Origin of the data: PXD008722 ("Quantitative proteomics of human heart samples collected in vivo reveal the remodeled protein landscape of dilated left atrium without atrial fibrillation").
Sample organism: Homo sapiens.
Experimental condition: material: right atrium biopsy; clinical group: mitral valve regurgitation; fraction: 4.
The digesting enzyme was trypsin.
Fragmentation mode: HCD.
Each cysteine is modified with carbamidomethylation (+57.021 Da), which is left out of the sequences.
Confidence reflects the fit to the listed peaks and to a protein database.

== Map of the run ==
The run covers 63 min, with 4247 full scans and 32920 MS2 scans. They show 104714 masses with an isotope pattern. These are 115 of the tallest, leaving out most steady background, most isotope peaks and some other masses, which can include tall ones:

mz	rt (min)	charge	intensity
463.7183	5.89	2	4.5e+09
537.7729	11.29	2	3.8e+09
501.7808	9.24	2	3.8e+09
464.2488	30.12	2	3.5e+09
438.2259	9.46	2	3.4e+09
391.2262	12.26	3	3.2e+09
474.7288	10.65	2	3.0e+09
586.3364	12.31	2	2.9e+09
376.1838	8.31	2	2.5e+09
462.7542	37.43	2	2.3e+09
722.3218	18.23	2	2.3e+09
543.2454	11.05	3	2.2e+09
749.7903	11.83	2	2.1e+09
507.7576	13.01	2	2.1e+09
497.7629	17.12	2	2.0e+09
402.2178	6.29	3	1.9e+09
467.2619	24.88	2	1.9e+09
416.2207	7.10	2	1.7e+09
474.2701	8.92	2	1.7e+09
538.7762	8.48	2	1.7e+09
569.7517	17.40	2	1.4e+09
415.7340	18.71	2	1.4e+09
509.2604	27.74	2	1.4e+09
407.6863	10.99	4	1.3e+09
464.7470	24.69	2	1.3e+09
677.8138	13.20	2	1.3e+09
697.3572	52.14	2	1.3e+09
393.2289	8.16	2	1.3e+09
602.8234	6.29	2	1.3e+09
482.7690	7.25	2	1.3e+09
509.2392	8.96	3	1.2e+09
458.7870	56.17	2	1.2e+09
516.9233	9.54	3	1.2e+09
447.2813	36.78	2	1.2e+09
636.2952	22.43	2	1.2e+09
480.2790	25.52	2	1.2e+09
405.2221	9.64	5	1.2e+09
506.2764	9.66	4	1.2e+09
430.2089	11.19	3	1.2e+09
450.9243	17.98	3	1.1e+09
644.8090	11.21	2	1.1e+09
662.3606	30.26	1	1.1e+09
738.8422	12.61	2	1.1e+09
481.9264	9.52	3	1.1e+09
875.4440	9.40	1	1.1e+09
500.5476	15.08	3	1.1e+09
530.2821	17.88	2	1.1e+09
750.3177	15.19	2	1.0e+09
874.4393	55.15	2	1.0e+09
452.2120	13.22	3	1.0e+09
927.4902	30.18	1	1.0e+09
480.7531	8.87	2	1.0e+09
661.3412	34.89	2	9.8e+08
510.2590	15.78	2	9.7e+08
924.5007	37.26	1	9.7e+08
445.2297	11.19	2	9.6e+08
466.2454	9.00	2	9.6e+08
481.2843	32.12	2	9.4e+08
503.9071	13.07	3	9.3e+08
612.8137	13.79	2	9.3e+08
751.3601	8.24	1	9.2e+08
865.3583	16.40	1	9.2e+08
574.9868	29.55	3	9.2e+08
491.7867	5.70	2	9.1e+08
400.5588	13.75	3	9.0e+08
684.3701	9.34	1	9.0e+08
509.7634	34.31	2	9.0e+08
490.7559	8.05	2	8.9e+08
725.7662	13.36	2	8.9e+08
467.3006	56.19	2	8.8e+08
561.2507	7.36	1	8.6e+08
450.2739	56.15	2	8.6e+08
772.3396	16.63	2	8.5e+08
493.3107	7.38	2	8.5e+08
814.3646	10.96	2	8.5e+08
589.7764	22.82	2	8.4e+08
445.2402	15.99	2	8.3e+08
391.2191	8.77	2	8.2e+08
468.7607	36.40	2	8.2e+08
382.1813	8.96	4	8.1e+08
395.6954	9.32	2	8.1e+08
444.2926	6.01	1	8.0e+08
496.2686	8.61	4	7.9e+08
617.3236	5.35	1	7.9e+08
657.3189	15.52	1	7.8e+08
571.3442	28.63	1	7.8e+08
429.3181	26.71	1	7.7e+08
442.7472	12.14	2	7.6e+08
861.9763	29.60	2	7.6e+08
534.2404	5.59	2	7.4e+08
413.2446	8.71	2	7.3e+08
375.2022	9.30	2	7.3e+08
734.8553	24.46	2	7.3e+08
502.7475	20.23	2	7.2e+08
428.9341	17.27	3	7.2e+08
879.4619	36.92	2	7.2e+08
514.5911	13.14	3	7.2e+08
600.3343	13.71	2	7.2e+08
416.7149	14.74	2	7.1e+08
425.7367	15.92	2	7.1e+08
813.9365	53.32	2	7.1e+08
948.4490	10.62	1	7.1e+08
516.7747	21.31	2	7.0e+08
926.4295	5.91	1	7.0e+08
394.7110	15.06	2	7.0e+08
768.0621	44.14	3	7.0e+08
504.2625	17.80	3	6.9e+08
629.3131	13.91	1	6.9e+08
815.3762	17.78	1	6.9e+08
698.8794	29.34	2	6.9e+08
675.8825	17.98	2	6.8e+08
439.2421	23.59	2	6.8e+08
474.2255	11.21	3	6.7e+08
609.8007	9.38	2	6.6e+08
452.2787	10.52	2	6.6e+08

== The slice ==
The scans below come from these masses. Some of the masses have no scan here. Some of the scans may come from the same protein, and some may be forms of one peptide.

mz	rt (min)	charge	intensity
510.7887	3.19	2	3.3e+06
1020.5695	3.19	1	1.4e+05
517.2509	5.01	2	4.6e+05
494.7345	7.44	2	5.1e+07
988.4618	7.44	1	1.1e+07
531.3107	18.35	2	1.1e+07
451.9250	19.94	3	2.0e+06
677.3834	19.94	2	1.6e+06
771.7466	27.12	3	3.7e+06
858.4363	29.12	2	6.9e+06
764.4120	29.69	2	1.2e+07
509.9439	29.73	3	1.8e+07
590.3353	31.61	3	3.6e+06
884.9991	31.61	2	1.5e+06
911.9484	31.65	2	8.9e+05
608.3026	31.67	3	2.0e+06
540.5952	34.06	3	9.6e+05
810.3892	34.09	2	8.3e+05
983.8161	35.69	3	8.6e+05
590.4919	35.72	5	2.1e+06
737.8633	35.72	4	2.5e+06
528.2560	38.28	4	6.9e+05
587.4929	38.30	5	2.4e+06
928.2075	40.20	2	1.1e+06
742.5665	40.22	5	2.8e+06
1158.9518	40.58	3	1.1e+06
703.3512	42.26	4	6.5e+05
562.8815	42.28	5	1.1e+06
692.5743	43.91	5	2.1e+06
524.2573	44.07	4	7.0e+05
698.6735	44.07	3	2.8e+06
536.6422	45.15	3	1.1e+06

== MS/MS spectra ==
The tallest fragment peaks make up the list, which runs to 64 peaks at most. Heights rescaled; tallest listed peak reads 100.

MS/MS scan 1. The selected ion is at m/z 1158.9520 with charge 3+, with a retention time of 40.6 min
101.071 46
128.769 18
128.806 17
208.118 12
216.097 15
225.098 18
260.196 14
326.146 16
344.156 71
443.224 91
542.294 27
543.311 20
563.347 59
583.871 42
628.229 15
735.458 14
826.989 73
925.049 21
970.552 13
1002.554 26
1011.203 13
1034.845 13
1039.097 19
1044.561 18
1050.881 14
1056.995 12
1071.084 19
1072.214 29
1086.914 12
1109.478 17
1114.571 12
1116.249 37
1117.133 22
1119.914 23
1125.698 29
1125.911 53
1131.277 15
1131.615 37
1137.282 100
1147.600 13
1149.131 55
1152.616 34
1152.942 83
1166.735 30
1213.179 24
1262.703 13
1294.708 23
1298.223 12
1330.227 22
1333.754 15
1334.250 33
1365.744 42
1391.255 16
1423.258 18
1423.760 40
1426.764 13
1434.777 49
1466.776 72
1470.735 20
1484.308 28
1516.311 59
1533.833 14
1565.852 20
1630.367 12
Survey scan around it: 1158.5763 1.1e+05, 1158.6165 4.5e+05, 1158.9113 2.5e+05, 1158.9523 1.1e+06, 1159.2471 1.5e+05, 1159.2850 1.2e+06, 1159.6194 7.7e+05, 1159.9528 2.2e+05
Match: NTQVVSDAAYKGVHPHIVEM[Oxidation]DRRPGIIVDLK at M+1 - 75%; or NTQVVSDAAYKGVHPH[Oxidation]IVEMDRRPGIIVDLK at M+1 - 5%; or NTQVVSDAAYKGVHP[Oxidation]HIVEMDRRPGIIVDLK at M+1 - 5%
The fragments leave the site open.
Ion assignments for the first candidate: 260.196 -> y2 | 1166.735 -> y10 | 583.871 -> y10^2 | 1002.554 -> y17^2 | 1071.084 -> y18^2 | 1149.131 -> y20^2 | 1213.179 -> y21^2 | 1294.708 -> y22^2 | 1330.227 -> y23^2 | 1365.744 -> y24^2 | 1423.258 -> y25^2 | 1466.776 -> y26^2 | 1516.311 -> y27^2 | 1565.852 -> y28^2 | 1086.914 -> y29^3 | 216.097 -> b2 | 344.156 -> b3 | 443.224 -> b4 | 542.294 -> b5 | 1470.735 -> b14 | 970.552 -> y17-64^2 | 1117.133 -> y20-64^2 | 1262.703 -> y22-64^2 | 1298.223 -> y23-64^2 | 1333.754 -> y24-64^2 | 1391.255 -> y25-64^2 | 1434.777 -> y26-64^2 | 1484.308 -> y27-64^2 | 326.146 -> b3-18 | 1137.282 -> precursor-64^3 | 1152.616 -> precursor-18^3 | 1152.942 -> precursor-17^3 | 101.071 -> immonium Q | 1334.250 -> y24-64^2 13C | 1423.760 -> y25^2 13C

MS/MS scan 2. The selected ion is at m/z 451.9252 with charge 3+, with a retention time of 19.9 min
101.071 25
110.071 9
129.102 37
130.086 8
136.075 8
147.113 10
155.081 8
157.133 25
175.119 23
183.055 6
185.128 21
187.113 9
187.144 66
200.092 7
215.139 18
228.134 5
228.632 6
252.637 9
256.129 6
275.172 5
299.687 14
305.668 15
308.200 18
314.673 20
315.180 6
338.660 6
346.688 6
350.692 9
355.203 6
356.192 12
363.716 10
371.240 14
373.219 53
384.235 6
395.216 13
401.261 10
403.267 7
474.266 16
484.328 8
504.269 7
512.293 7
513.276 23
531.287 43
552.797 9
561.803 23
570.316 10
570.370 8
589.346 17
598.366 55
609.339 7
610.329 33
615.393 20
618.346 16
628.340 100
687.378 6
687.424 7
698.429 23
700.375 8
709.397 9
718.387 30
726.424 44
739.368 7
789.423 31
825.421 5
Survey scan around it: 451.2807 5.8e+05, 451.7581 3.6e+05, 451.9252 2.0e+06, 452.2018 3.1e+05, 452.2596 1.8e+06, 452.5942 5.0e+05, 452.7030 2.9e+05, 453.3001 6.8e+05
Match: TLRLNQPGTPTR - 99%
Ion assignments: 175.119 -> y1 | 373.219 -> y3 | 187.113 -> y3^2 | 474.266 -> y4 | 531.287 -> y5 | 628.340 -> y6 | 314.673 -> y6^2 | 570.316 -> y10^2 | 215.139 -> b2 | 371.240 -> b3 | 484.328 -> b4 | 598.366 -> b5 | 299.687 -> b5^2 | 726.424 -> b6 | 363.716 -> b6^2 | 356.192 -> y3-17 | 228.632 -> y4-18^2 | 513.276 -> y5-18 | 610.329 -> y6-18 | 305.668 -> y6-18^2 | 739.368 -> y7-17 | 561.803 -> y10-17^2 | 618.346 -> y11-17^2 | 709.397 -> b6-17 | 187.144 -> a2 | 570.370 -> a5 | 698.429 -> a6 | 155.081 -> internal PG | 228.134 -> internal LN | 256.129 -> internal PGT | 384.235 -> internal RLN | 512.293 -> internal RLNQ | 101.071 -> immonium Q

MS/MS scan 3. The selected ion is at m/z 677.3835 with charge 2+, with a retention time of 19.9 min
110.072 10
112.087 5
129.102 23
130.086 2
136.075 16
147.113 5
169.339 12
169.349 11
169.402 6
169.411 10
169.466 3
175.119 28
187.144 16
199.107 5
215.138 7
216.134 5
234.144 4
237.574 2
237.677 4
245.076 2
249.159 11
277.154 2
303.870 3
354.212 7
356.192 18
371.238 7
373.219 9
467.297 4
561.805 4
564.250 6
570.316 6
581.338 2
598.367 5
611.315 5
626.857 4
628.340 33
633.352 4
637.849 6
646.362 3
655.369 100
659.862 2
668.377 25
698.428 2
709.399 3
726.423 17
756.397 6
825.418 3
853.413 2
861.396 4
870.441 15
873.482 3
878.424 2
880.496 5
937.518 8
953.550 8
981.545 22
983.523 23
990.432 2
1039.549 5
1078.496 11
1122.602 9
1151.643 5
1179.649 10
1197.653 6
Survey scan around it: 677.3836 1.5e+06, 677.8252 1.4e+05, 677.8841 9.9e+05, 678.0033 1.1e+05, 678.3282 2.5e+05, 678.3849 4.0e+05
The same neutral mass as scan 2, at another charge and at about the same time. Recurring here: scan 2's b2, b3, b5, b6, y1, y3, y6 and y10^2.
Match: TLRLNQPGTPTR - 99%
Ion assignments: 175.119 -> y1 | 373.219 -> y3 | 628.340 -> y6 | 756.397 -> y7 | 870.441 -> y8 | 983.523 -> y9 | 570.316 -> y10^2 | 626.857 -> y11^2 | 215.138 -> b2 | 371.238 -> b3 | 598.367 -> b5 | 726.423 -> b6 | 880.496 -> b8 | 981.545 -> b9 | 1179.649 -> b11 | 356.192 -> y3-17 | 611.315 -> y6-17 | 853.413 -> y8-17 | 1122.602 -> y10-17 | 561.805 -> y10-17^2 | 354.212 -> b3-17 | 467.297 -> b4-17 | 581.338 -> b5-17 | 709.399 -> b6-17 | 187.144 -> a2 | 698.428 -> a6 | 953.550 -> a9 | 1151.643 -> a11 | 668.377 -> precursor-18^2 | 199.107 -> internal TP | 112.087 -> immonium R-17

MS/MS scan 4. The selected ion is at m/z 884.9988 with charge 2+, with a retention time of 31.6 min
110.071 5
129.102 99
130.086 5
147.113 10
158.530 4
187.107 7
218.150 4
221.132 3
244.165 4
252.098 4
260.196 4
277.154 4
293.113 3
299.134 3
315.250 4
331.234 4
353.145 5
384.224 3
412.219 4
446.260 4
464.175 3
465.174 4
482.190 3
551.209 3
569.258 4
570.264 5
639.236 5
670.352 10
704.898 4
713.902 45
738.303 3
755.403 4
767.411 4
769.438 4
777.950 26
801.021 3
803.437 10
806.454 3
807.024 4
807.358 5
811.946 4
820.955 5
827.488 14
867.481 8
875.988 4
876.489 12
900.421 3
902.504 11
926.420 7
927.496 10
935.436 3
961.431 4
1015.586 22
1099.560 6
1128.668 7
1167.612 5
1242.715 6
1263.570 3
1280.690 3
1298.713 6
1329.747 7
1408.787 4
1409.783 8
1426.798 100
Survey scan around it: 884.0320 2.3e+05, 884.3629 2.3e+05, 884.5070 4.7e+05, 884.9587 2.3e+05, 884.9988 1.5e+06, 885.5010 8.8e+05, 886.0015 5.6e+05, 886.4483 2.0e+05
Match: DVKPSNILVNSRGEIK - 99%
Ion assignments: 147.113 -> y1 | 260.196 -> y2 | 446.260 -> y4 | 803.437 -> y7 | 902.504 -> y8 | 1015.586 -> y9 | 1128.668 -> y10 | 1242.715 -> y11 | 1329.747 -> y12 | 1426.798 -> y13 | 713.902 -> y13^2 | 777.950 -> y14^2 | 827.488 -> y15^2 | 755.403 -> b14^2 | 811.946 -> b15^2 | 129.102 -> y1-18 | 130.086 -> y1-17 | 1408.787 -> y13-18 | 1409.783 -> y13-17 | 704.898 -> y13-18^2 | 769.438 -> y14-17^2 | 187.107 -> a2 | 875.988 -> precursor-18^2 | 876.489 -> precursor-17^2 | 299.134 -> internal PSN | 412.219 -> internal PSNI

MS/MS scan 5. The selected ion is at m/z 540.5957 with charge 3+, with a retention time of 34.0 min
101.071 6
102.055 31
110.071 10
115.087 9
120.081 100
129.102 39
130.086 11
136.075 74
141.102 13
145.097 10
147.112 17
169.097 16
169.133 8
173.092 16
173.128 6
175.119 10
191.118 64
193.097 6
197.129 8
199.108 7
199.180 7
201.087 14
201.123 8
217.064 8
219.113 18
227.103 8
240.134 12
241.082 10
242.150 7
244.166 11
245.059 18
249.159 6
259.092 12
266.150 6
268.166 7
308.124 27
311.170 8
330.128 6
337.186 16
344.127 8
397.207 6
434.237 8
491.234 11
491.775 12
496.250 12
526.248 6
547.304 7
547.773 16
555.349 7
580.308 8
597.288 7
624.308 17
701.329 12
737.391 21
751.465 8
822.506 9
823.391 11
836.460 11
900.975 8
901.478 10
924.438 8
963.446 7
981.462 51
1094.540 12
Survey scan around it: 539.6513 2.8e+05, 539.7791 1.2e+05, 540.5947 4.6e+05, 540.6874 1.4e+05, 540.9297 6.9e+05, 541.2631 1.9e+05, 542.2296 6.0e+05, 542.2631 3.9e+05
Match: AFSGYLGTDQSKW[Dioxidation]K - 85%
Ion assignments: 147.112 -> y1 | 580.308 -> y4 | 823.391 -> y6 | 924.438 -> y7 | 981.462 -> y8 | 491.234 -> y8^2 | 1094.540 -> y9 | 547.773 -> y9^2 | 701.329 -> y12^2 | 219.113 -> b2 | 129.102 -> y1-18 | 130.086 -> y1-17 | 963.446 -> y8-18 | 191.118 -> a2 | 308.124 -> internal SGY | 101.071 -> immonium Q | 120.081 -> immonium F | 136.075 -> immonium Y

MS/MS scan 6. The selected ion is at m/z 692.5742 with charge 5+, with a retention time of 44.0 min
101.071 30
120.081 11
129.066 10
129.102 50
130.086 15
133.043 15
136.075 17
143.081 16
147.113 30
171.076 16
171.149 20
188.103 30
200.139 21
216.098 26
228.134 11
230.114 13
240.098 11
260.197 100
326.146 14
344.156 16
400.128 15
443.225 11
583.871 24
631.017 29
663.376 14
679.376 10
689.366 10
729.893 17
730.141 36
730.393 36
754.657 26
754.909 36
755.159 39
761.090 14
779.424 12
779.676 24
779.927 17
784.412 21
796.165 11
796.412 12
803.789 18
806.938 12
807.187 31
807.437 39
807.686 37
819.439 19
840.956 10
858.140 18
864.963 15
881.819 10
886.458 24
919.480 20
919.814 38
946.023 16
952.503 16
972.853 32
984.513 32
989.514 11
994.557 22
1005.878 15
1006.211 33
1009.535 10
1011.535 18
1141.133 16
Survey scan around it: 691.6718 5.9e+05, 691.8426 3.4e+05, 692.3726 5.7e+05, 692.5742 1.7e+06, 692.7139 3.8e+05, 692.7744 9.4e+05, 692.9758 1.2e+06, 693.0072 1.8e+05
Match: NTQVVSDAAYKGVHPHIVEMDRRPGIIVDLK at M+1 - 90%
Ion assignments: 147.113 -> y1 | 260.197 -> y2 | 583.871 -> y10^2 | 946.023 -> y16^2 | 631.017 -> y16^3 | 994.557 -> y17^2 | 663.376 -> y17^3 | 1141.133 -> y20^2 | 761.090 -> y20^3 | 803.789 -> y21^3 | 858.140 -> y22^3 | 881.819 -> y23^3 | 972.853 -> y26^3 | 1005.878 -> y27^3 | 216.098 -> b2 | 344.156 -> b3 | 443.225 -> b4 | 129.102 -> y1-18 | 130.086 -> y1-17 | 326.146 -> b3-18 | 188.103 -> a2 | 101.071 -> immonium Q | 136.075 -> immonium Y | 1006.211 -> y27^3 13C

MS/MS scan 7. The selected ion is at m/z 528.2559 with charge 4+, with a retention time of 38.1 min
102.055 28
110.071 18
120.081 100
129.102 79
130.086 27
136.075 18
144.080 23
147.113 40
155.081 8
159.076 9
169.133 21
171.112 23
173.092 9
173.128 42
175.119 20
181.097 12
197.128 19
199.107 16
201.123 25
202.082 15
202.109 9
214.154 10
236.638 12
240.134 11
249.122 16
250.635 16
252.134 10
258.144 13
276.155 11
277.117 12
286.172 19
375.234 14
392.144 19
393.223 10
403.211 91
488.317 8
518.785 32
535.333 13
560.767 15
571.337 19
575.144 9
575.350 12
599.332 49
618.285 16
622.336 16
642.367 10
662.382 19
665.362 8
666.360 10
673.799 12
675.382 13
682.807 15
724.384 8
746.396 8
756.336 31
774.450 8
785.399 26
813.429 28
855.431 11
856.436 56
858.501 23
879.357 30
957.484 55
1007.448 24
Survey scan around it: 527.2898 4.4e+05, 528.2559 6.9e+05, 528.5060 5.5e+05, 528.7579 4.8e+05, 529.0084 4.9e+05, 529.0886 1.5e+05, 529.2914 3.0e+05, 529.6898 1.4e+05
Match: M[Oxidation]RVPVFEDIKDETEEEK - 99%
Ion assignments: 147.113 -> y1 | 276.155 -> y2 | 879.357 -> y7 | 1007.448 -> y8 | 560.767 -> y9^2 | 618.285 -> y10^2 | 682.807 -> y11^2 | 756.336 -> y12^2 | 403.211 -> b3 | 202.109 -> b3^2 | 250.635 -> b4^2 | 599.332 -> b5 | 746.396 -> b6 | 129.102 -> y1-18 | 130.086 -> y1-17 | 258.144 -> y2-18 | 673.799 -> y11-18^2 | 535.333 -> b5-64 | 571.337 -> a5 | 392.144 -> internal FED | 102.055 -> immonium E | 120.081 -> immonium F

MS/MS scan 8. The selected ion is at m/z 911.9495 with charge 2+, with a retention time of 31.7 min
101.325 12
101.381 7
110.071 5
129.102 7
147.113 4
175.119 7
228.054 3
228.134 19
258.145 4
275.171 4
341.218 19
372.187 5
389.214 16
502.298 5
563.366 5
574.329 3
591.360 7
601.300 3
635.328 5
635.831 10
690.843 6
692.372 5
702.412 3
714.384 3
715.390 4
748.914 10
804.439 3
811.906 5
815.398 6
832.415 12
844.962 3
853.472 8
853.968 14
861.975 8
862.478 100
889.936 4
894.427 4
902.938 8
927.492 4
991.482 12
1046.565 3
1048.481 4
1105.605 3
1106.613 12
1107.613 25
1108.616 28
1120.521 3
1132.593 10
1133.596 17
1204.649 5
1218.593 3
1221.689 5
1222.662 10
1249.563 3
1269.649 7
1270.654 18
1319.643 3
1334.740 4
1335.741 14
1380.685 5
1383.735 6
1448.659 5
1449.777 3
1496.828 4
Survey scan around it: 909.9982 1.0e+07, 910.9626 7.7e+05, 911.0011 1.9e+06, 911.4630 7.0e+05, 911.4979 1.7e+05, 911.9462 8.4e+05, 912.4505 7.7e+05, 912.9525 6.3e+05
Match: AFRETGITDEEQAISR - 90%
Ion assignments: 175.119 -> y1 | 574.329 -> y5 | 832.415 -> y7 | 1048.481 -> y9 | 1218.593 -> y11 | 1319.643 -> y12 | 991.482 -> b9 | 1120.521 -> b10 | 1249.563 -> b11 | 1448.659 -> b13 | 902.938 -> precursor-18^2

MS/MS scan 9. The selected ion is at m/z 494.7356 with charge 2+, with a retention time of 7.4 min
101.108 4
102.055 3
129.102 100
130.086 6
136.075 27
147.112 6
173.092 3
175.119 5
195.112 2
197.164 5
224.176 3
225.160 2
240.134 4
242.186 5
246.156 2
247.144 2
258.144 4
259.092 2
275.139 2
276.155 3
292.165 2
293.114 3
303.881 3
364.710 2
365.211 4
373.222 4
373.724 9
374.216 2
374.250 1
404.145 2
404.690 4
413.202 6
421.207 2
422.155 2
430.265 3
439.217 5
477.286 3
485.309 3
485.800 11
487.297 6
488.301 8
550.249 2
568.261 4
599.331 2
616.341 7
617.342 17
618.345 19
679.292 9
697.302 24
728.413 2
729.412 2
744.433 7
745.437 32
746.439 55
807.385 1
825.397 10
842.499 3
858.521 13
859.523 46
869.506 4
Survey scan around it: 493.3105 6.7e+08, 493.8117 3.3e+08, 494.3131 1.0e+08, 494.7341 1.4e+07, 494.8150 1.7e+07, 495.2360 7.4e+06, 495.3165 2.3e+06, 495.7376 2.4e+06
Match: YKEEYEK - 99%
Ion assignments: 147.112 -> y1 | 276.155 -> y2 | 439.217 -> y3 | 568.261 -> y4 | 697.302 -> y5 | 825.397 -> y6 | 413.202 -> y6^2 | 292.165 -> b2 | 421.207 -> b3 | 550.249 -> b4 | 129.102 -> y1-18 | 130.086 -> y1-17 | 258.144 -> y2-18 | 679.292 -> y5-18 | 807.385 -> y6-18 | 404.690 -> y6-17^2 | 275.139 -> b2-17 | 404.145 -> internal EEY-18 | 422.155 -> internal EEY | 101.108 -> immonium K | 102.055 -> immonium E | 136.075 -> immonium Y
Another precursor seems to contribute: KIKELQAR/2 at m/z 493.31, with 175.119 -> y1 | 242.186 -> b2 | 246.156 -> y2 | 374.216 -> y3 | 487.297 -> y4 | 616.341 -> y5 | 744.433 -> y6

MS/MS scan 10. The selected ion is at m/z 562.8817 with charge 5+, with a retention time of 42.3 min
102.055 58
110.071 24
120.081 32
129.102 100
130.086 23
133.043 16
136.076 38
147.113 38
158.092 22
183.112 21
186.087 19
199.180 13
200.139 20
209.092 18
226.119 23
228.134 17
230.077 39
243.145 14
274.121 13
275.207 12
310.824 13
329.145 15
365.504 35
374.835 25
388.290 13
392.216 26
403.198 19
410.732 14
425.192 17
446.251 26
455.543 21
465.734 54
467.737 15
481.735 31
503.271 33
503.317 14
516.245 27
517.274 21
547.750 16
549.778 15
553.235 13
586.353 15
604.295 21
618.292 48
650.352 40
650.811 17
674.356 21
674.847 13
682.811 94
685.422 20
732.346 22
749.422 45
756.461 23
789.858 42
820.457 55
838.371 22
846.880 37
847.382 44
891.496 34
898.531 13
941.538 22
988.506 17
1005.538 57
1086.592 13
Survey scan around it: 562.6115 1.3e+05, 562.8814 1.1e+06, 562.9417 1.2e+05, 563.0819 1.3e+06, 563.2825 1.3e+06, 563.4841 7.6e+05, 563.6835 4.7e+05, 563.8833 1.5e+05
Match: NKAGGM[Oxidation]HHICIEVDNINAAVM[Oxidation]DLKK - 99%
Ion assignments: 147.113 -> y1 | 275.207 -> y2 | 388.290 -> y3 | 503.317 -> y4 | 650.352 -> y5 | 749.422 -> y6 | 820.457 -> y7 | 410.732 -> y7^2 | 891.496 -> y8 | 446.251 -> y8^2 | 1005.538 -> y9 | 503.271 -> y9^2 | 243.145 -> b2 | 425.192 -> b8^2 | 481.735 -> b9^2 | 374.835 -> b10^3 | 618.292 -> b11^2 | 682.811 -> b12^2 | 455.543 -> b12^3 | 732.346 -> b13^2 | 789.858 -> b14^2 | 846.880 -> b15^2 | 129.102 -> y1-18 | 130.086 -> y1-17 | 586.353 -> y5-64 | 685.422 -> y6-64 | 756.461 -> y7-64 | 941.538 -> y9-64 | 988.506 -> y9-17 | 226.119 -> b2-17 | 553.235 -> b10-17^2 | 838.371 -> b15-17^2 | 158.092 -> internal NA-28 | 186.087 -> internal NA | 200.139 -> internal KA | 228.134 -> internal NI | 230.077 -> internal DN | 274.121 -> internal IC | 329.145 -> internal VDN | 516.245 -> internal ICIE | 102.055 -> immonium E | 110.071 -> immonium H | 133.043 -> immonium C(cam) | 847.382 -> b15^2 13C

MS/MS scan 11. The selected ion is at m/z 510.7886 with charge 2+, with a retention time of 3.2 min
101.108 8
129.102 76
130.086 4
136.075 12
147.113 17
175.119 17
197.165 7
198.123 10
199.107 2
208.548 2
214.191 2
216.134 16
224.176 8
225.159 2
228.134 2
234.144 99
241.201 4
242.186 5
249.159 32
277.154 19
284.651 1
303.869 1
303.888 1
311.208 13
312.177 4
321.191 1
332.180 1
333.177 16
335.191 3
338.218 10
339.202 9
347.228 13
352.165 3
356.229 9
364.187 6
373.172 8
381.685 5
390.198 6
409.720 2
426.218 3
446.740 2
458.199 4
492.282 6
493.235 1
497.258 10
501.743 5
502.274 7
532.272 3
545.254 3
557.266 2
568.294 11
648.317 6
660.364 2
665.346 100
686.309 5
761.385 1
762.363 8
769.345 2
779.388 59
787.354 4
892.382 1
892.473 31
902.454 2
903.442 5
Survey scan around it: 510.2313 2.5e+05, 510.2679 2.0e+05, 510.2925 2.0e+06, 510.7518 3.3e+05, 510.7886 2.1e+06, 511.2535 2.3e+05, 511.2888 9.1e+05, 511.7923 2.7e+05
Match: KLNPAANHR - 99%
Ion assignments: 175.119 -> y1 | 312.177 -> y2 | 426.218 -> y3 | 497.258 -> y4 | 568.294 -> y5 | 284.651 -> y5^2 | 665.346 -> y6 | 333.177 -> y6^2 | 779.388 -> y7 | 390.198 -> y7^2 | 892.473 -> y8 | 446.740 -> y8^2 | 242.186 -> b2 | 356.229 -> b3 | 648.317 -> y6-17 | 762.363 -> y7-17 | 381.685 -> y7-17^2 | 224.176 -> b2-18 | 225.159 -> b2-17 | 338.218 -> b3-18 | 339.202 -> b3-17 | 101.108 -> a1 | 214.191 -> a2 | 502.274 -> precursor-17^2 | 228.134 -> internal LN

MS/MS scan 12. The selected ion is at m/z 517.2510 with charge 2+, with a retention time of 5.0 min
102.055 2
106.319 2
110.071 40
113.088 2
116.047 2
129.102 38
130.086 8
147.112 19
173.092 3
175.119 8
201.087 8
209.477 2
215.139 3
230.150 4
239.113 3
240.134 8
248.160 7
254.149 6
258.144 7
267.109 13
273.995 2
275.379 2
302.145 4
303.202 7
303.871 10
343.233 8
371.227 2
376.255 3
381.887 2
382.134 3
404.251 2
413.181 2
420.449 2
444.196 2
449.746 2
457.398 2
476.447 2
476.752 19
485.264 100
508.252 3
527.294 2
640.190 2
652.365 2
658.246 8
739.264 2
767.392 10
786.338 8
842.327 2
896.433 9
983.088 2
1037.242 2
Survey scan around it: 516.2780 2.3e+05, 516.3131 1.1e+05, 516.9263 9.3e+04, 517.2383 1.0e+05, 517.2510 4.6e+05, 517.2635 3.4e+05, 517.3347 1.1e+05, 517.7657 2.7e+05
Match: HEDFEKTK - 99%
Ion assignments: 147.112 -> y1 | 248.160 -> y2 | 376.255 -> y3 | 652.365 -> y5 | 767.392 -> y6 | 896.433 -> y7 | 267.109 -> b2 | 382.134 -> b3 | 658.246 -> b5 | 786.338 -> b6 | 444.196 -> b7^2 | 129.102 -> y1-18 | 130.086 -> y1-17 | 230.150 -> y2-18 | 239.113 -> a2 | 102.055 -> immonium E | 110.071 -> immonium H

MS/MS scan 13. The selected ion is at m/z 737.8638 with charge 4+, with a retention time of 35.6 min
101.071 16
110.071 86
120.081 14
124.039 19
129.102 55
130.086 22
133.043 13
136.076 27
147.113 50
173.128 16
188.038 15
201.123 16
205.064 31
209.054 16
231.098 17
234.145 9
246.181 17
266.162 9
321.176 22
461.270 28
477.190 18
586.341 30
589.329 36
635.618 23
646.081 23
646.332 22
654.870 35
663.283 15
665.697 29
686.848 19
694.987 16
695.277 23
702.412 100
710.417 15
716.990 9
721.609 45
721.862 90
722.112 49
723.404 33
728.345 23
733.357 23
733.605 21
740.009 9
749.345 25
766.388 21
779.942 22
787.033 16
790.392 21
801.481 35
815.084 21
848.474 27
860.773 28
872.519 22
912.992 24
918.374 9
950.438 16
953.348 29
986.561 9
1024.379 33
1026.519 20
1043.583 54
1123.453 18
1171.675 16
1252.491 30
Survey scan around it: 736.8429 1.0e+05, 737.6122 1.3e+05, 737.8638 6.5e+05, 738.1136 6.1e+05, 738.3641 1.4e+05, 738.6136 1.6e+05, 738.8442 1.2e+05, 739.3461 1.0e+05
Match: GM[Oxidation]YHFDADAVEHLHHKGNAVLQSQVK at M+1 - 98%
Ion assignments: 147.113 -> y1 | 246.181 -> y2 | 461.270 -> y4 | 589.329 -> y5 | 702.412 -> y6 | 801.481 -> y7 | 872.519 -> y8 | 986.561 -> y9 | 1043.583 -> y10 | 1171.675 -> y11 | 586.341 -> y11^2 | 654.870 -> y12^2 | 723.404 -> y13^2 | 779.942 -> y14^2 | 848.474 -> y15^2 | 912.992 -> y16^2 | 665.697 -> y18^3 | 815.084 -> y22^3 | 860.773 -> y23^3 | 205.064 -> b2 | 953.348 -> b8 | 1024.379 -> b9 | 1123.453 -> b10 | 1252.491 -> b11 | 695.277 -> b12^2 | 635.618 -> b16^3 | 749.345 -> b20^3 | 787.033 -> b21^3 | 129.102 -> y1-18 | 130.086 -> y1-17 | 721.609 -> precursor-64^4 | 733.357 -> precursor-17^4 | 266.162 -> internal HK | 101.071 -> immonium Q | 110.071 -> immonium H | 120.081 -> immonium F | 136.076 -> immonium Y | 721.862 -> precursor-64^4 13C | 722.112 -> precursor-64^4 13C2 | 733.605 -> precursor-17^4 13C

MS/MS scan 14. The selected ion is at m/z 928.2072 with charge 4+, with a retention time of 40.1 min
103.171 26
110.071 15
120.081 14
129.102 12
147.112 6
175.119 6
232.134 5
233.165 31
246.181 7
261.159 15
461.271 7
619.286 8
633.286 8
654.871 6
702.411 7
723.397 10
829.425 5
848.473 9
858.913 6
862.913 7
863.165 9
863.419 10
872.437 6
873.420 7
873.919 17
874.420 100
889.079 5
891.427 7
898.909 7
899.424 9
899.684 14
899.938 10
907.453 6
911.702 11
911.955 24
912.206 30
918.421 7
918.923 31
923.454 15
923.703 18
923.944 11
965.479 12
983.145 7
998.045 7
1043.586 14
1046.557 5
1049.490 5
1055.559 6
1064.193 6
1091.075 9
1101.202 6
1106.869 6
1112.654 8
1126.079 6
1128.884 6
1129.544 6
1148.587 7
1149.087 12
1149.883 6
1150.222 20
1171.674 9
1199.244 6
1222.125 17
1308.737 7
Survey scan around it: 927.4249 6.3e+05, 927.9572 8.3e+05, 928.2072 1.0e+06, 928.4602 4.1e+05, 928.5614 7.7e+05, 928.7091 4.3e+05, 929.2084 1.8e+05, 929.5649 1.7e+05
Match: LFEENKGM[Oxidation]YHFDADAVEHLHHKGNAVLQSQVK at M+2 - 95%
Ion assignments: 147.112 -> y1 | 246.181 -> y2 | 461.271 -> y4 | 702.411 -> y6 | 1043.586 -> y10 | 1171.674 -> y11 | 1308.737 -> y12 | 654.871 -> y12^2 | 723.397 -> y13^2 | 848.473 -> y15^2 | 998.045 -> y18^2 | 1055.559 -> y19^2 | 1091.075 -> y20^2 | 1148.587 -> y21^2 | 1222.125 -> y22^2 | 983.145 -> y26^3 | 1106.869 -> y29^3 | 1149.883 -> y30^3 | 261.159 -> b2 | 633.286 -> b5 | 889.079 -> b22^3 | 129.102 -> y1-18 | 1046.557 -> y19-18^2 | 233.165 -> a2 | 911.702 -> precursor-64^4 | 923.454 -> precursor-17^4 | 110.071 -> immonium H | 120.081 -> immonium F | 911.955 -> precursor-64^4 13C | 912.206 -> precursor-64^4 13C2 | 923.703 -> precursor-17^4 13C | 1149.087 -> y21^2 13C | 1150.222 -> y30^3 13C

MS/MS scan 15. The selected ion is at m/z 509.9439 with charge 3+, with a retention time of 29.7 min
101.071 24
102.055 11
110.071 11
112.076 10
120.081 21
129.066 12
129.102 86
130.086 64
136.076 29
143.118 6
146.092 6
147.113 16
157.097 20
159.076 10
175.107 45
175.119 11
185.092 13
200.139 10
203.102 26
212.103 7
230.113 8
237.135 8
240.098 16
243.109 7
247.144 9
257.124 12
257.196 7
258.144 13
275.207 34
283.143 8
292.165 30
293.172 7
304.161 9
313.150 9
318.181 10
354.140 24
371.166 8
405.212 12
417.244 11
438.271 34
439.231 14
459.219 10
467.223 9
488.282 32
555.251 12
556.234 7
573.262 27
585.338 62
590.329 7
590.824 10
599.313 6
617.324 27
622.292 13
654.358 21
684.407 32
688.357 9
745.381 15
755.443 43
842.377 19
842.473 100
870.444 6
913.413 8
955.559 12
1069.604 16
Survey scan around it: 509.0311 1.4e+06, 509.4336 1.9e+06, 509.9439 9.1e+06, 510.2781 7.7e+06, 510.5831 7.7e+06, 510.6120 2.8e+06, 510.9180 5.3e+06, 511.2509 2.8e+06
Match: TTQQNISAVFYKK - 99%
Ion assignments: 147.113 -> y1 | 275.207 -> y2 | 438.271 -> y3 | 585.338 -> y4 | 293.172 -> y4^2 | 684.407 -> y5 | 755.443 -> y6 | 842.473 -> y7 | 955.559 -> y8 | 1069.604 -> y9 | 203.102 -> b2 | 459.219 -> b4 | 573.262 -> b5 | 129.102 -> y1-18 | 130.086 -> y1-17 | 257.196 -> y2-18 | 590.329 -> y10-18^2 | 590.824 -> y10-17^2 | 654.358 -> y11-18^2 | 185.092 -> b2-18 | 313.150 -> b3-18 | 555.251 -> b5-18 | 556.234 -> b5-17 | 175.107 -> a2 | 159.076 -> internal SA | 212.103 -> internal TQ-18 | 230.113 -> internal TQ | 243.109 -> internal QN | 247.144 -> internal VF | 257.124 -> internal QQ | 258.144 -> internal SAV | 292.165 -> internal YK | 318.181 -> internal AVF | 371.166 -> internal QQN | 405.212 -> internal SAVF | 439.231 -> internal FYK | 101.071 -> immonium Q | 120.081 -> immonium F | 136.076 -> immonium Y

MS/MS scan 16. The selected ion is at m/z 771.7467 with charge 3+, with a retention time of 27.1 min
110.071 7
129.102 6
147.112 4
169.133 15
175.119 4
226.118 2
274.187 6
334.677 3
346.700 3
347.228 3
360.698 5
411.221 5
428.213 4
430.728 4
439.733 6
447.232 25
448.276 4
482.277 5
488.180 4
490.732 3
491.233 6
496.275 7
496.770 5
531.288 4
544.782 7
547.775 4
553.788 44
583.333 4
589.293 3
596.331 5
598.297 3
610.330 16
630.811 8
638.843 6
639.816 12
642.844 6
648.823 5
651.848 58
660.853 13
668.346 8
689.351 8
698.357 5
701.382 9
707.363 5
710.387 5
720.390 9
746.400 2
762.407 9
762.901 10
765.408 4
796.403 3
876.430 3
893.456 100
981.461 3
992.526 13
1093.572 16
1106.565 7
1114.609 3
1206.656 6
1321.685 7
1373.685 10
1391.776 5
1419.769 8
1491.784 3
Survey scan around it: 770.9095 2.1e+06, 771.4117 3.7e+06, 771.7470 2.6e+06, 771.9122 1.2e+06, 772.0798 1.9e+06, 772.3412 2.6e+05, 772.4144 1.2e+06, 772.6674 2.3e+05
Match: RLQNAHTGLDLTVPQHQEVR at M+1 - 99%
Ion assignments: 175.119 -> y1 | 274.187 -> y2 | 531.288 -> y4 | 668.346 -> y5 | 334.677 -> y5^2 | 796.403 -> y6 | 893.456 -> y7 | 447.232 -> y7^2 | 992.526 -> y8 | 496.770 -> y8^2 | 1093.572 -> y9 | 1206.656 -> y10 | 1321.685 -> y11 | 1491.784 -> y13 | 746.400 -> y13^2 | 583.333 -> b5 | 720.390 -> b6 | 360.698 -> b6^2 | 411.221 -> b7^2 | 439.733 -> b8^2 | 496.275 -> b9^2 | 1106.565 -> b10 | 553.788 -> b10^2 | 610.330 -> b11^2 | 660.853 -> b12^2 | 1419.769 -> b13 | 710.387 -> b13^2 | 876.430 -> y7-17 | 430.728 -> b8-18^2 | 544.782 -> b10-18^2 | 651.848 -> b12-18^2 | 701.382 -> b13-18^2 | 1391.776 -> a13 | 765.408 -> precursor-18^3 | 226.118 -> internal PQ | 491.233 -> internal PQHQ | 110.071 -> immonium H

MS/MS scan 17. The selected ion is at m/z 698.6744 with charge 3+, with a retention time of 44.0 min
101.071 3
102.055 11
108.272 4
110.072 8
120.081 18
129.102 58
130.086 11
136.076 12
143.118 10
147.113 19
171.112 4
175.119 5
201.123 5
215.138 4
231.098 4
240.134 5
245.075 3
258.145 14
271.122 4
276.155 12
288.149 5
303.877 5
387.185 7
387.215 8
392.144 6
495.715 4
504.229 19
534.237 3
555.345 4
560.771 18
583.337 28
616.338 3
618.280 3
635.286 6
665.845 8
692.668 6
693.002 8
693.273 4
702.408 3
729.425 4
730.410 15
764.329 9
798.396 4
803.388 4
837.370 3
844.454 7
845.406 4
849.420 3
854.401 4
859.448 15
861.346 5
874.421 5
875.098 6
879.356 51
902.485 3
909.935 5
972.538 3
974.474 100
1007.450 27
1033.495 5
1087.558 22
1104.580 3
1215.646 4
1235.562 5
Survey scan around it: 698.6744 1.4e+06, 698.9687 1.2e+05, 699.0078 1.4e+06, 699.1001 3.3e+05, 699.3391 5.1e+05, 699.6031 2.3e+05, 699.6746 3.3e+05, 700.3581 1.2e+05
Relative to scan 7, the neutral mass is about 15.99 Da lighter. Recurring here: scan 7's y1, y2, y7, y8, y9^2 and y10^2. Moved by the same mass: scan 7's b3 to 387.215, b5 to 583.337, b6 to 730.410.
Match: MRVPVFEDIKDETEEEK - 99%
Ion assignments: 147.113 -> y1 | 276.155 -> y2 | 534.237 -> y4 | 635.286 -> y5 | 764.329 -> y6 | 879.356 -> y7 | 1007.450 -> y8 | 504.229 -> y8^2 | 560.771 -> y9^2 | 1235.562 -> y10 | 618.280 -> y10^2 | 854.401 -> y14^2 | 288.149 -> b2 | 387.215 -> b3 | 583.337 -> b5 | 730.410 -> b6 | 859.448 -> b7 | 974.474 -> b8 | 1087.558 -> b9 | 1215.646 -> b10 | 665.845 -> b11^2 | 845.406 -> b14^2 | 909.935 -> b15^2 | 129.102 -> y1-18 | 130.086 -> y1-17 | 258.145 -> y2-18 | 387.185 -> y3-18 | 861.346 -> y7-18 | 495.715 -> y8-17^2 | 271.122 -> b2-17 | 555.345 -> a5 | 702.408 -> a6 | 692.668 -> precursor-18^3 | 693.002 -> precursor-17^3 | 231.098 -> internal ET | 245.075 -> internal ED | 392.144 -> internal FED | 102.055 -> immonium E | 120.081 -> immonium F

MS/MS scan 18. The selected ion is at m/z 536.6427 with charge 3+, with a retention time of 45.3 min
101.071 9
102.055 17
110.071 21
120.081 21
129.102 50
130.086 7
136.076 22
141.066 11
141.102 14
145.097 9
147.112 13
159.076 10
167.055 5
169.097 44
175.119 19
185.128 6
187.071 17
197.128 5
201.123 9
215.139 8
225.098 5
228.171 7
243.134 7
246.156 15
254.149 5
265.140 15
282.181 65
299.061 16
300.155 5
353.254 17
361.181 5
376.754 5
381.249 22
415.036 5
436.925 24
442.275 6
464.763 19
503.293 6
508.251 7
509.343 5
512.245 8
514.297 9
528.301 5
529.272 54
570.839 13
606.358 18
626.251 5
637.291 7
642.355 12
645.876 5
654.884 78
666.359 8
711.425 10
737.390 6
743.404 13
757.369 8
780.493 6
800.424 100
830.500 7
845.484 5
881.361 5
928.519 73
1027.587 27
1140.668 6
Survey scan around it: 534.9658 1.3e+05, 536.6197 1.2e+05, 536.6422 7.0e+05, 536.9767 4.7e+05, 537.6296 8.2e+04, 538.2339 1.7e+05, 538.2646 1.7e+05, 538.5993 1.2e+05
Match: ADIPALVKGTLPQER - 99%
Ion assignments: 175.119 -> y1 | 529.272 -> y4 | 265.140 -> y4^2 | 642.355 -> y5 | 743.404 -> y6 | 800.424 -> y7 | 928.519 -> y8 | 464.763 -> y8^2 | 1027.587 -> y9 | 514.297 -> y9^2 | 1140.668 -> y10 | 570.839 -> y10^2 | 606.358 -> y11^2 | 654.884 -> y12^2 | 436.925 -> y12^3 | 711.425 -> y13^2 | 187.071 -> b2 | 300.155 -> b3 | 512.245 -> y4-17 | 645.876 -> y12-18^2 | 159.076 -> a2 | 141.102 -> internal PA-28 | 169.097 -> internal PA | 185.128 -> internal AL | 197.128 -> internal TL-18 | 215.139 -> internal TL | 228.171 -> internal VK | 282.181 -> internal IPA | 381.249 -> internal PALV | 509.343 -> internal PALVK | 101.071 -> immonium Q | 102.055 -> immonium E

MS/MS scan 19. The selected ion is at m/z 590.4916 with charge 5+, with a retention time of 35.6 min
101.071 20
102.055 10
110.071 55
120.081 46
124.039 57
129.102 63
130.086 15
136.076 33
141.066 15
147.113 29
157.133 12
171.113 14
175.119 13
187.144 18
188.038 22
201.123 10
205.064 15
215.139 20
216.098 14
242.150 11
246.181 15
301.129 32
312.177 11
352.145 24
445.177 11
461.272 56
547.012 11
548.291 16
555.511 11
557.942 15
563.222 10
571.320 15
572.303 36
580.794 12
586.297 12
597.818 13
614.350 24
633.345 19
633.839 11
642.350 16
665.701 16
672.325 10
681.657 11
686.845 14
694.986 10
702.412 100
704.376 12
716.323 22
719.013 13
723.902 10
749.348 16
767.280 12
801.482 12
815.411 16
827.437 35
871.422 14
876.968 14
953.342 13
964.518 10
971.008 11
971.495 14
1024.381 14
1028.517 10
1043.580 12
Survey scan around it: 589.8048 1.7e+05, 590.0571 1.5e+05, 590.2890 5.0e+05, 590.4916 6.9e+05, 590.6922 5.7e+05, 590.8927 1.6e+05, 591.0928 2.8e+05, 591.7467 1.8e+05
Match: GM[Oxidation]YHFDADAVEHLHHKGNAVLQSQVK at M+1 - 90%
Ion assignments: 147.113 -> y1 | 246.181 -> y2 | 461.272 -> y4 | 702.412 -> y6 | 801.482 -> y7 | 1043.580 -> y10 | 665.701 -> y18^3 | 205.064 -> b2 | 767.280 -> b6 | 953.342 -> b8 | 1024.381 -> b9 | 716.323 -> b19^3 | 749.348 -> b20^3 | 129.102 -> y1-18 | 130.086 -> y1-17 | 571.320 -> y5-18 | 572.303 -> y5-17 | 141.066 -> b2-64 | 171.113 -> internal AV | 216.098 -> internal QS | 242.150 -> internal LQ | 301.129 -> internal YH | 563.222 -> internal YHFD | 101.071 -> immonium Q | 102.055 -> immonium E | 110.071 -> immonium H | 120.081 -> immonium F | 136.076 -> immonium Y

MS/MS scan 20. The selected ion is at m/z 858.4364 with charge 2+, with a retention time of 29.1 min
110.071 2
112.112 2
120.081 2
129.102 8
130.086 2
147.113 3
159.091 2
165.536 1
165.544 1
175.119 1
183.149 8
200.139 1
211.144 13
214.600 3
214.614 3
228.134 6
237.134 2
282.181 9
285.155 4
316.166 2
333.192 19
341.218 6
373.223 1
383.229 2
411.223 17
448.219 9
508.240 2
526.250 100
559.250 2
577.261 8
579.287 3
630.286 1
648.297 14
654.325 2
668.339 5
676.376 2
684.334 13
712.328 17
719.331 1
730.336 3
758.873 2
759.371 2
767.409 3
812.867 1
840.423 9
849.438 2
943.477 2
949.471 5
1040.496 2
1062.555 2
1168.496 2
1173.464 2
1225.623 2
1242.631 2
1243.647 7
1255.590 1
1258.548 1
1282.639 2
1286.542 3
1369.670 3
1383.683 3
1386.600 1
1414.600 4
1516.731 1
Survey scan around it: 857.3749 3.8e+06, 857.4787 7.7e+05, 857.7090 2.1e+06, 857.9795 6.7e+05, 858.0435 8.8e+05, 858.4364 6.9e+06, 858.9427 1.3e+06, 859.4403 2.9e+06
Match: KAFSGYLGTDQSKWK - 90%
Ion assignments: 147.113 -> y1 | 333.192 -> y2 | 676.376 -> y5 | 949.471 -> y8 | 1062.555 -> y9 | 1225.623 -> y10 | 1282.639 -> y11 | 1369.670 -> y12 | 1516.731 -> y13 | 758.873 -> y13^2 | 200.139 -> b2 | 654.325 -> b6 | 767.409 -> b7 | 1040.496 -> b10 | 1255.590 -> b12 | 1383.683 -> b13 | 129.102 -> y1-18 | 130.086 -> y1-17 | 316.166 -> y2-17 | 849.438 -> precursor-18^2 | 120.081 -> immonium F | 159.091 -> immonium W | 759.371 -> y13^2 13C

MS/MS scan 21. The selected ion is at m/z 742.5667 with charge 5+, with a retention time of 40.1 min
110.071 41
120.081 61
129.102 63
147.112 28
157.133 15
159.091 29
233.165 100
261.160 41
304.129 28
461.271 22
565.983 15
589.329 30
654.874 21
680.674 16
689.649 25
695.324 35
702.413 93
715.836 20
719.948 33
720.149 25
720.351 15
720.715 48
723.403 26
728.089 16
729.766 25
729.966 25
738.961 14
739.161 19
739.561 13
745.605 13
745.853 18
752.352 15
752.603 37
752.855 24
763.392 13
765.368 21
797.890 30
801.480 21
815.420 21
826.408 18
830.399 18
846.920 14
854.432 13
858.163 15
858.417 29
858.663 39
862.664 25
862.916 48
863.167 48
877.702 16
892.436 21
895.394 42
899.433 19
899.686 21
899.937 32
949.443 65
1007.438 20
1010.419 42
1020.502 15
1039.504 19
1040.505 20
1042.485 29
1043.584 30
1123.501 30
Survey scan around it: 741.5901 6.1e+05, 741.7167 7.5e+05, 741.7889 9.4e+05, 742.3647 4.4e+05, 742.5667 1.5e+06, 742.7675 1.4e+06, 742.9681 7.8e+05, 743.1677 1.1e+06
Match: LFEENKGM[Oxidation]YHFDADAVEHLHHKGNAVLQSQVK at M+1 - 50%; or LFEENKGMYH[Oxidation]FDADAVEHLHHKGNAVLQSQVK at M+1 - 15%; or LFEENKGMYHFDADAVEH[Oxidation]LHHKGNAVLQSQVK at M+1 - 15%
The fragments leave the site open.
Ion assignments for the first candidate: 147.112 -> y1 | 461.271 -> y4 | 589.329 -> y5 | 702.413 -> y6 | 801.480 -> y7 | 1043.584 -> y10 | 654.874 -> y12^2 | 723.403 -> y13^2 | 565.983 -> y15^3 | 261.160 -> b2 | 1040.505 -> b27^3 | 129.102 -> y1-18 | 1123.501 -> b19-17^2 | 233.165 -> a2 | 738.961 -> precursor-17^5 | 110.071 -> immonium H | 120.081 -> immonium F | 739.161 -> precursor-17^5 13C

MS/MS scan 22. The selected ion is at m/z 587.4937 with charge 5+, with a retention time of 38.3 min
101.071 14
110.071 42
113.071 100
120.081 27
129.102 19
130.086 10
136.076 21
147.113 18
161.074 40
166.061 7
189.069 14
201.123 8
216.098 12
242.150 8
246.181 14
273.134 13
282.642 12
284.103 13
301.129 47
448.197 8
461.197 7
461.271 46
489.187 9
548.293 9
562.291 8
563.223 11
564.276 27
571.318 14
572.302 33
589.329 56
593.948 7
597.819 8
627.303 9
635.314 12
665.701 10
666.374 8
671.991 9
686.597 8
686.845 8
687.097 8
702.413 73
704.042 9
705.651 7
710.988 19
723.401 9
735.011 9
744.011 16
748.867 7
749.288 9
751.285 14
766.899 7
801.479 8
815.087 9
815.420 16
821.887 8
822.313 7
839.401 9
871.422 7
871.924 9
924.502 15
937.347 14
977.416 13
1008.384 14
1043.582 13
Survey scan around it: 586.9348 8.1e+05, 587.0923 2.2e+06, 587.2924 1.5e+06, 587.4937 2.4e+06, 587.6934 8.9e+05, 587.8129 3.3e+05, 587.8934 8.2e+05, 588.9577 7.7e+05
Match: GMYHFDADAVEHLHHKGNAVLQSQVK at M+2 - 99%
Ion assignments: 147.113 -> y1 | 246.181 -> y2 | 461.271 -> y4 | 589.329 -> y5 | 702.413 -> y6 | 801.479 -> y7 | 1043.582 -> y10 | 723.401 -> y13^2 | 665.701 -> y18^3 | 704.042 -> y19^3 | 815.087 -> y22^3 | 189.069 -> b2 | 489.187 -> b4 | 751.285 -> b6 | 937.347 -> b8 | 1008.384 -> b9 | 710.988 -> b19^3 | 744.011 -> b20^3 | 129.102 -> y1-18 | 130.086 -> y1-17 | 571.318 -> y5-18 | 572.302 -> y5-17 | 161.074 -> a2 | 461.197 -> a4 | 216.098 -> internal QS | 242.150 -> internal LQ | 273.134 -> internal YH-28 | 301.129 -> internal YH | 448.197 -> internal YHF | 563.223 -> internal YHFD | 101.071 -> immonium Q | 110.071 -> immonium H | 120.081 -> immonium F | 136.076 -> immonium Y | 815.420 -> y22^3 13C

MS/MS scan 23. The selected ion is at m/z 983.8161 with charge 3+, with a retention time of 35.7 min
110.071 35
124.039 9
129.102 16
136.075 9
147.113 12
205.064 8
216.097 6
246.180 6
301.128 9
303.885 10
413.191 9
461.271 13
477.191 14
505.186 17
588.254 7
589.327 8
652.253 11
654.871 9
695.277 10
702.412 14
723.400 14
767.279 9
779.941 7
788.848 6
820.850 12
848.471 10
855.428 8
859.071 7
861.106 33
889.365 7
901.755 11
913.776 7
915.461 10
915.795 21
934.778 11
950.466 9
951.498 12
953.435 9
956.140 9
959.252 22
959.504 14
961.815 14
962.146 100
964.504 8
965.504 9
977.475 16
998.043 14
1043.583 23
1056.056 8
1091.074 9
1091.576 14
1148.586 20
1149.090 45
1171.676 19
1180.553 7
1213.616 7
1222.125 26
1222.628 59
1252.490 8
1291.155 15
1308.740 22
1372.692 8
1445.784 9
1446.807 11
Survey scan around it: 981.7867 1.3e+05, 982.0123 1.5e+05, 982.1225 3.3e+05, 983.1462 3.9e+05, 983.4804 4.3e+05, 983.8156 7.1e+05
Match: GM[Oxidation]YHFDADAVEHLHHKGNAVLQSQVK at M+2 - 98%
Ion assignments: 147.113 -> y1 | 246.180 -> y2 | 461.271 -> y4 | 589.327 -> y5 | 702.412 -> y6 | 1043.583 -> y10 | 1171.676 -> y11 | 1308.740 -> y12 | 654.871 -> y12^2 | 1445.784 -> y13 | 723.400 -> y13^2 | 779.941 -> y14^2 | 848.471 -> y15^2 | 998.043 -> y18^2 | 1091.074 -> y20^2 | 1148.586 -> y21^2 | 1222.125 -> y22^2 | 205.064 -> b2 | 505.186 -> b4 | 652.253 -> b5 | 767.279 -> b6 | 1252.490 -> b11 | 695.277 -> b12^2 | 129.102 -> y1-18 | 1213.616 -> y22-17^2 | 588.254 -> b5-64 | 477.191 -> a4 | 961.815 -> precursor-64^3 | 977.475 -> precursor-17^3 | 110.071 -> immonium H | 136.075 -> immonium Y | 962.146 -> precursor-64^3 13C | 1091.576 -> y20^2 13C | 1149.090 -> y21^2 13C | 1222.628 -> y22^2 13C

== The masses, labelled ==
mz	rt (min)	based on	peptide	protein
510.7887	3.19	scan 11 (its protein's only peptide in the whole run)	KLNPAANHR	GDE1 (rests on one peptide)
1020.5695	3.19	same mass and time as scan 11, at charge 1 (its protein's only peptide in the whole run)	KLNPAANHR	GDE1 (rests on one peptide)
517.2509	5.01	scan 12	HEDFEKTK	NEBL
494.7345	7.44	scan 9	YKEEYEK	NEBL (or a close relative)
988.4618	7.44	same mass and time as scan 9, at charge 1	YKEEYEK	NEBL (or a close relative)
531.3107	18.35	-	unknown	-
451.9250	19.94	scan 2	TLRLNQPGTPTR	MAP2K2
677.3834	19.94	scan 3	TLRLNQPGTPTR	MAP2K2
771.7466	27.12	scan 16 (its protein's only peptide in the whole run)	RLQNAHTGLDLTVPQHQEVR at M+1	HS1BP3 (rests on one peptide)
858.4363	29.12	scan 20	KAFSGYLGTDQSKWK	ESD
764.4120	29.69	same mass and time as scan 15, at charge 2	TTQQNISAVFYKK	NEBL
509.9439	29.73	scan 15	TTQQNISAVFYKK	NEBL
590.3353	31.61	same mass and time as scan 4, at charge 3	DVKPSNILVNSRGEIK	MAP2K2 (or a close relative)
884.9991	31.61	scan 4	DVKPSNILVNSRGEIK	MAP2K2 (or a close relative)
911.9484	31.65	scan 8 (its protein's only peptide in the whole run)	AFRETGITDEEQAISR	USP25 (rests on one peptide)
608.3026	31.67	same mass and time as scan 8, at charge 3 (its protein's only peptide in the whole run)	AFRETGITDEEQAISR	USP25 (rests on one peptide)
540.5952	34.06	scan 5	AFSGYLGTDQSKW[Dioxidation]K	ESD
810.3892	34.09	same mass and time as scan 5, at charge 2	AFSGYLGTDQSKW[Dioxidation]K	ESD
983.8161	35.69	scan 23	GM[Oxidation]YHFDADAVEHLHHKGNAVLQSQVK at M+2	NEBL
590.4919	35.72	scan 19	GM[Oxidation]YHFDADAVEHLHHKGNAVLQSQVK at M+1	NEBL
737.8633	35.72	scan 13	GM[Oxidation]YHFDADAVEHLHHKGNAVLQSQVK at M+1	NEBL
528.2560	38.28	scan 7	M[Oxidation]RVPVFEDIKDETEEEK	NEBL
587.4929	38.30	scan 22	GMYHFDADAVEHLHHKGNAVLQSQVK at M+2	NEBL
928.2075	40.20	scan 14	LFEENKGM[Oxidation]YHFDADAVEHLHHKGNAVLQSQVK at M+2	NEBL
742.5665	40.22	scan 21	LFEENKGM[Oxidation]YHFDADAVEHLHHKGNAVLQSQVK at M+1 (site uncertain)	NEBL
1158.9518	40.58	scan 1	NTQVVSDAAYKGVHPHIVEM[Oxidation]DRRPGIIVDLK at M+1 (site uncertain)	NEBL
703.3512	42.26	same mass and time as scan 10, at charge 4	NKAGGM[Oxidation]HHICIEVDNINAAVM[Oxidation]DLKK	MCEE
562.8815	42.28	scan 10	NKAGGM[Oxidation]HHICIEVDNINAAVM[Oxidation]DLKK	MCEE
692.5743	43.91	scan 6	NTQVVSDAAYKGVHPHIVEMDRRPGIIVDLK at M+1	NEBL
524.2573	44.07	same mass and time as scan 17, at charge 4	MRVPVFEDIKDETEEEK	NEBL
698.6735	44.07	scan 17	MRVPVFEDIKDETEEEK	NEBL
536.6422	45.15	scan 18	ADIPALVKGTLPQER	ADHFE1

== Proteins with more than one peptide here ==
- Scans 1, 6, 7, 9, 12, 13, 14, 15, 17, 19, 21, 22 and 23: 7 peptides of Nebulette (NEBL, O76041). These scans cover residues 1-17, 307-345, 585-597, 786-793 and 812-842 of its 1014 residues. 1 of the peptides could also come from a close relative.
- Scans 2, 3 and 4: 2 peptides of Dual specificity mitogen-activated protein kinase kinase 2 (MAP2K2, P36507). These scans cover residues 194-209 and 386-397 of its 400 residues. 1 of the peptides could also come from a close relative.
- Scans 5 and 20: 2 peptides of S-formylglutathione hydrolase (ESD, P10768). These scans cover residues 186-200 of its 282 residues.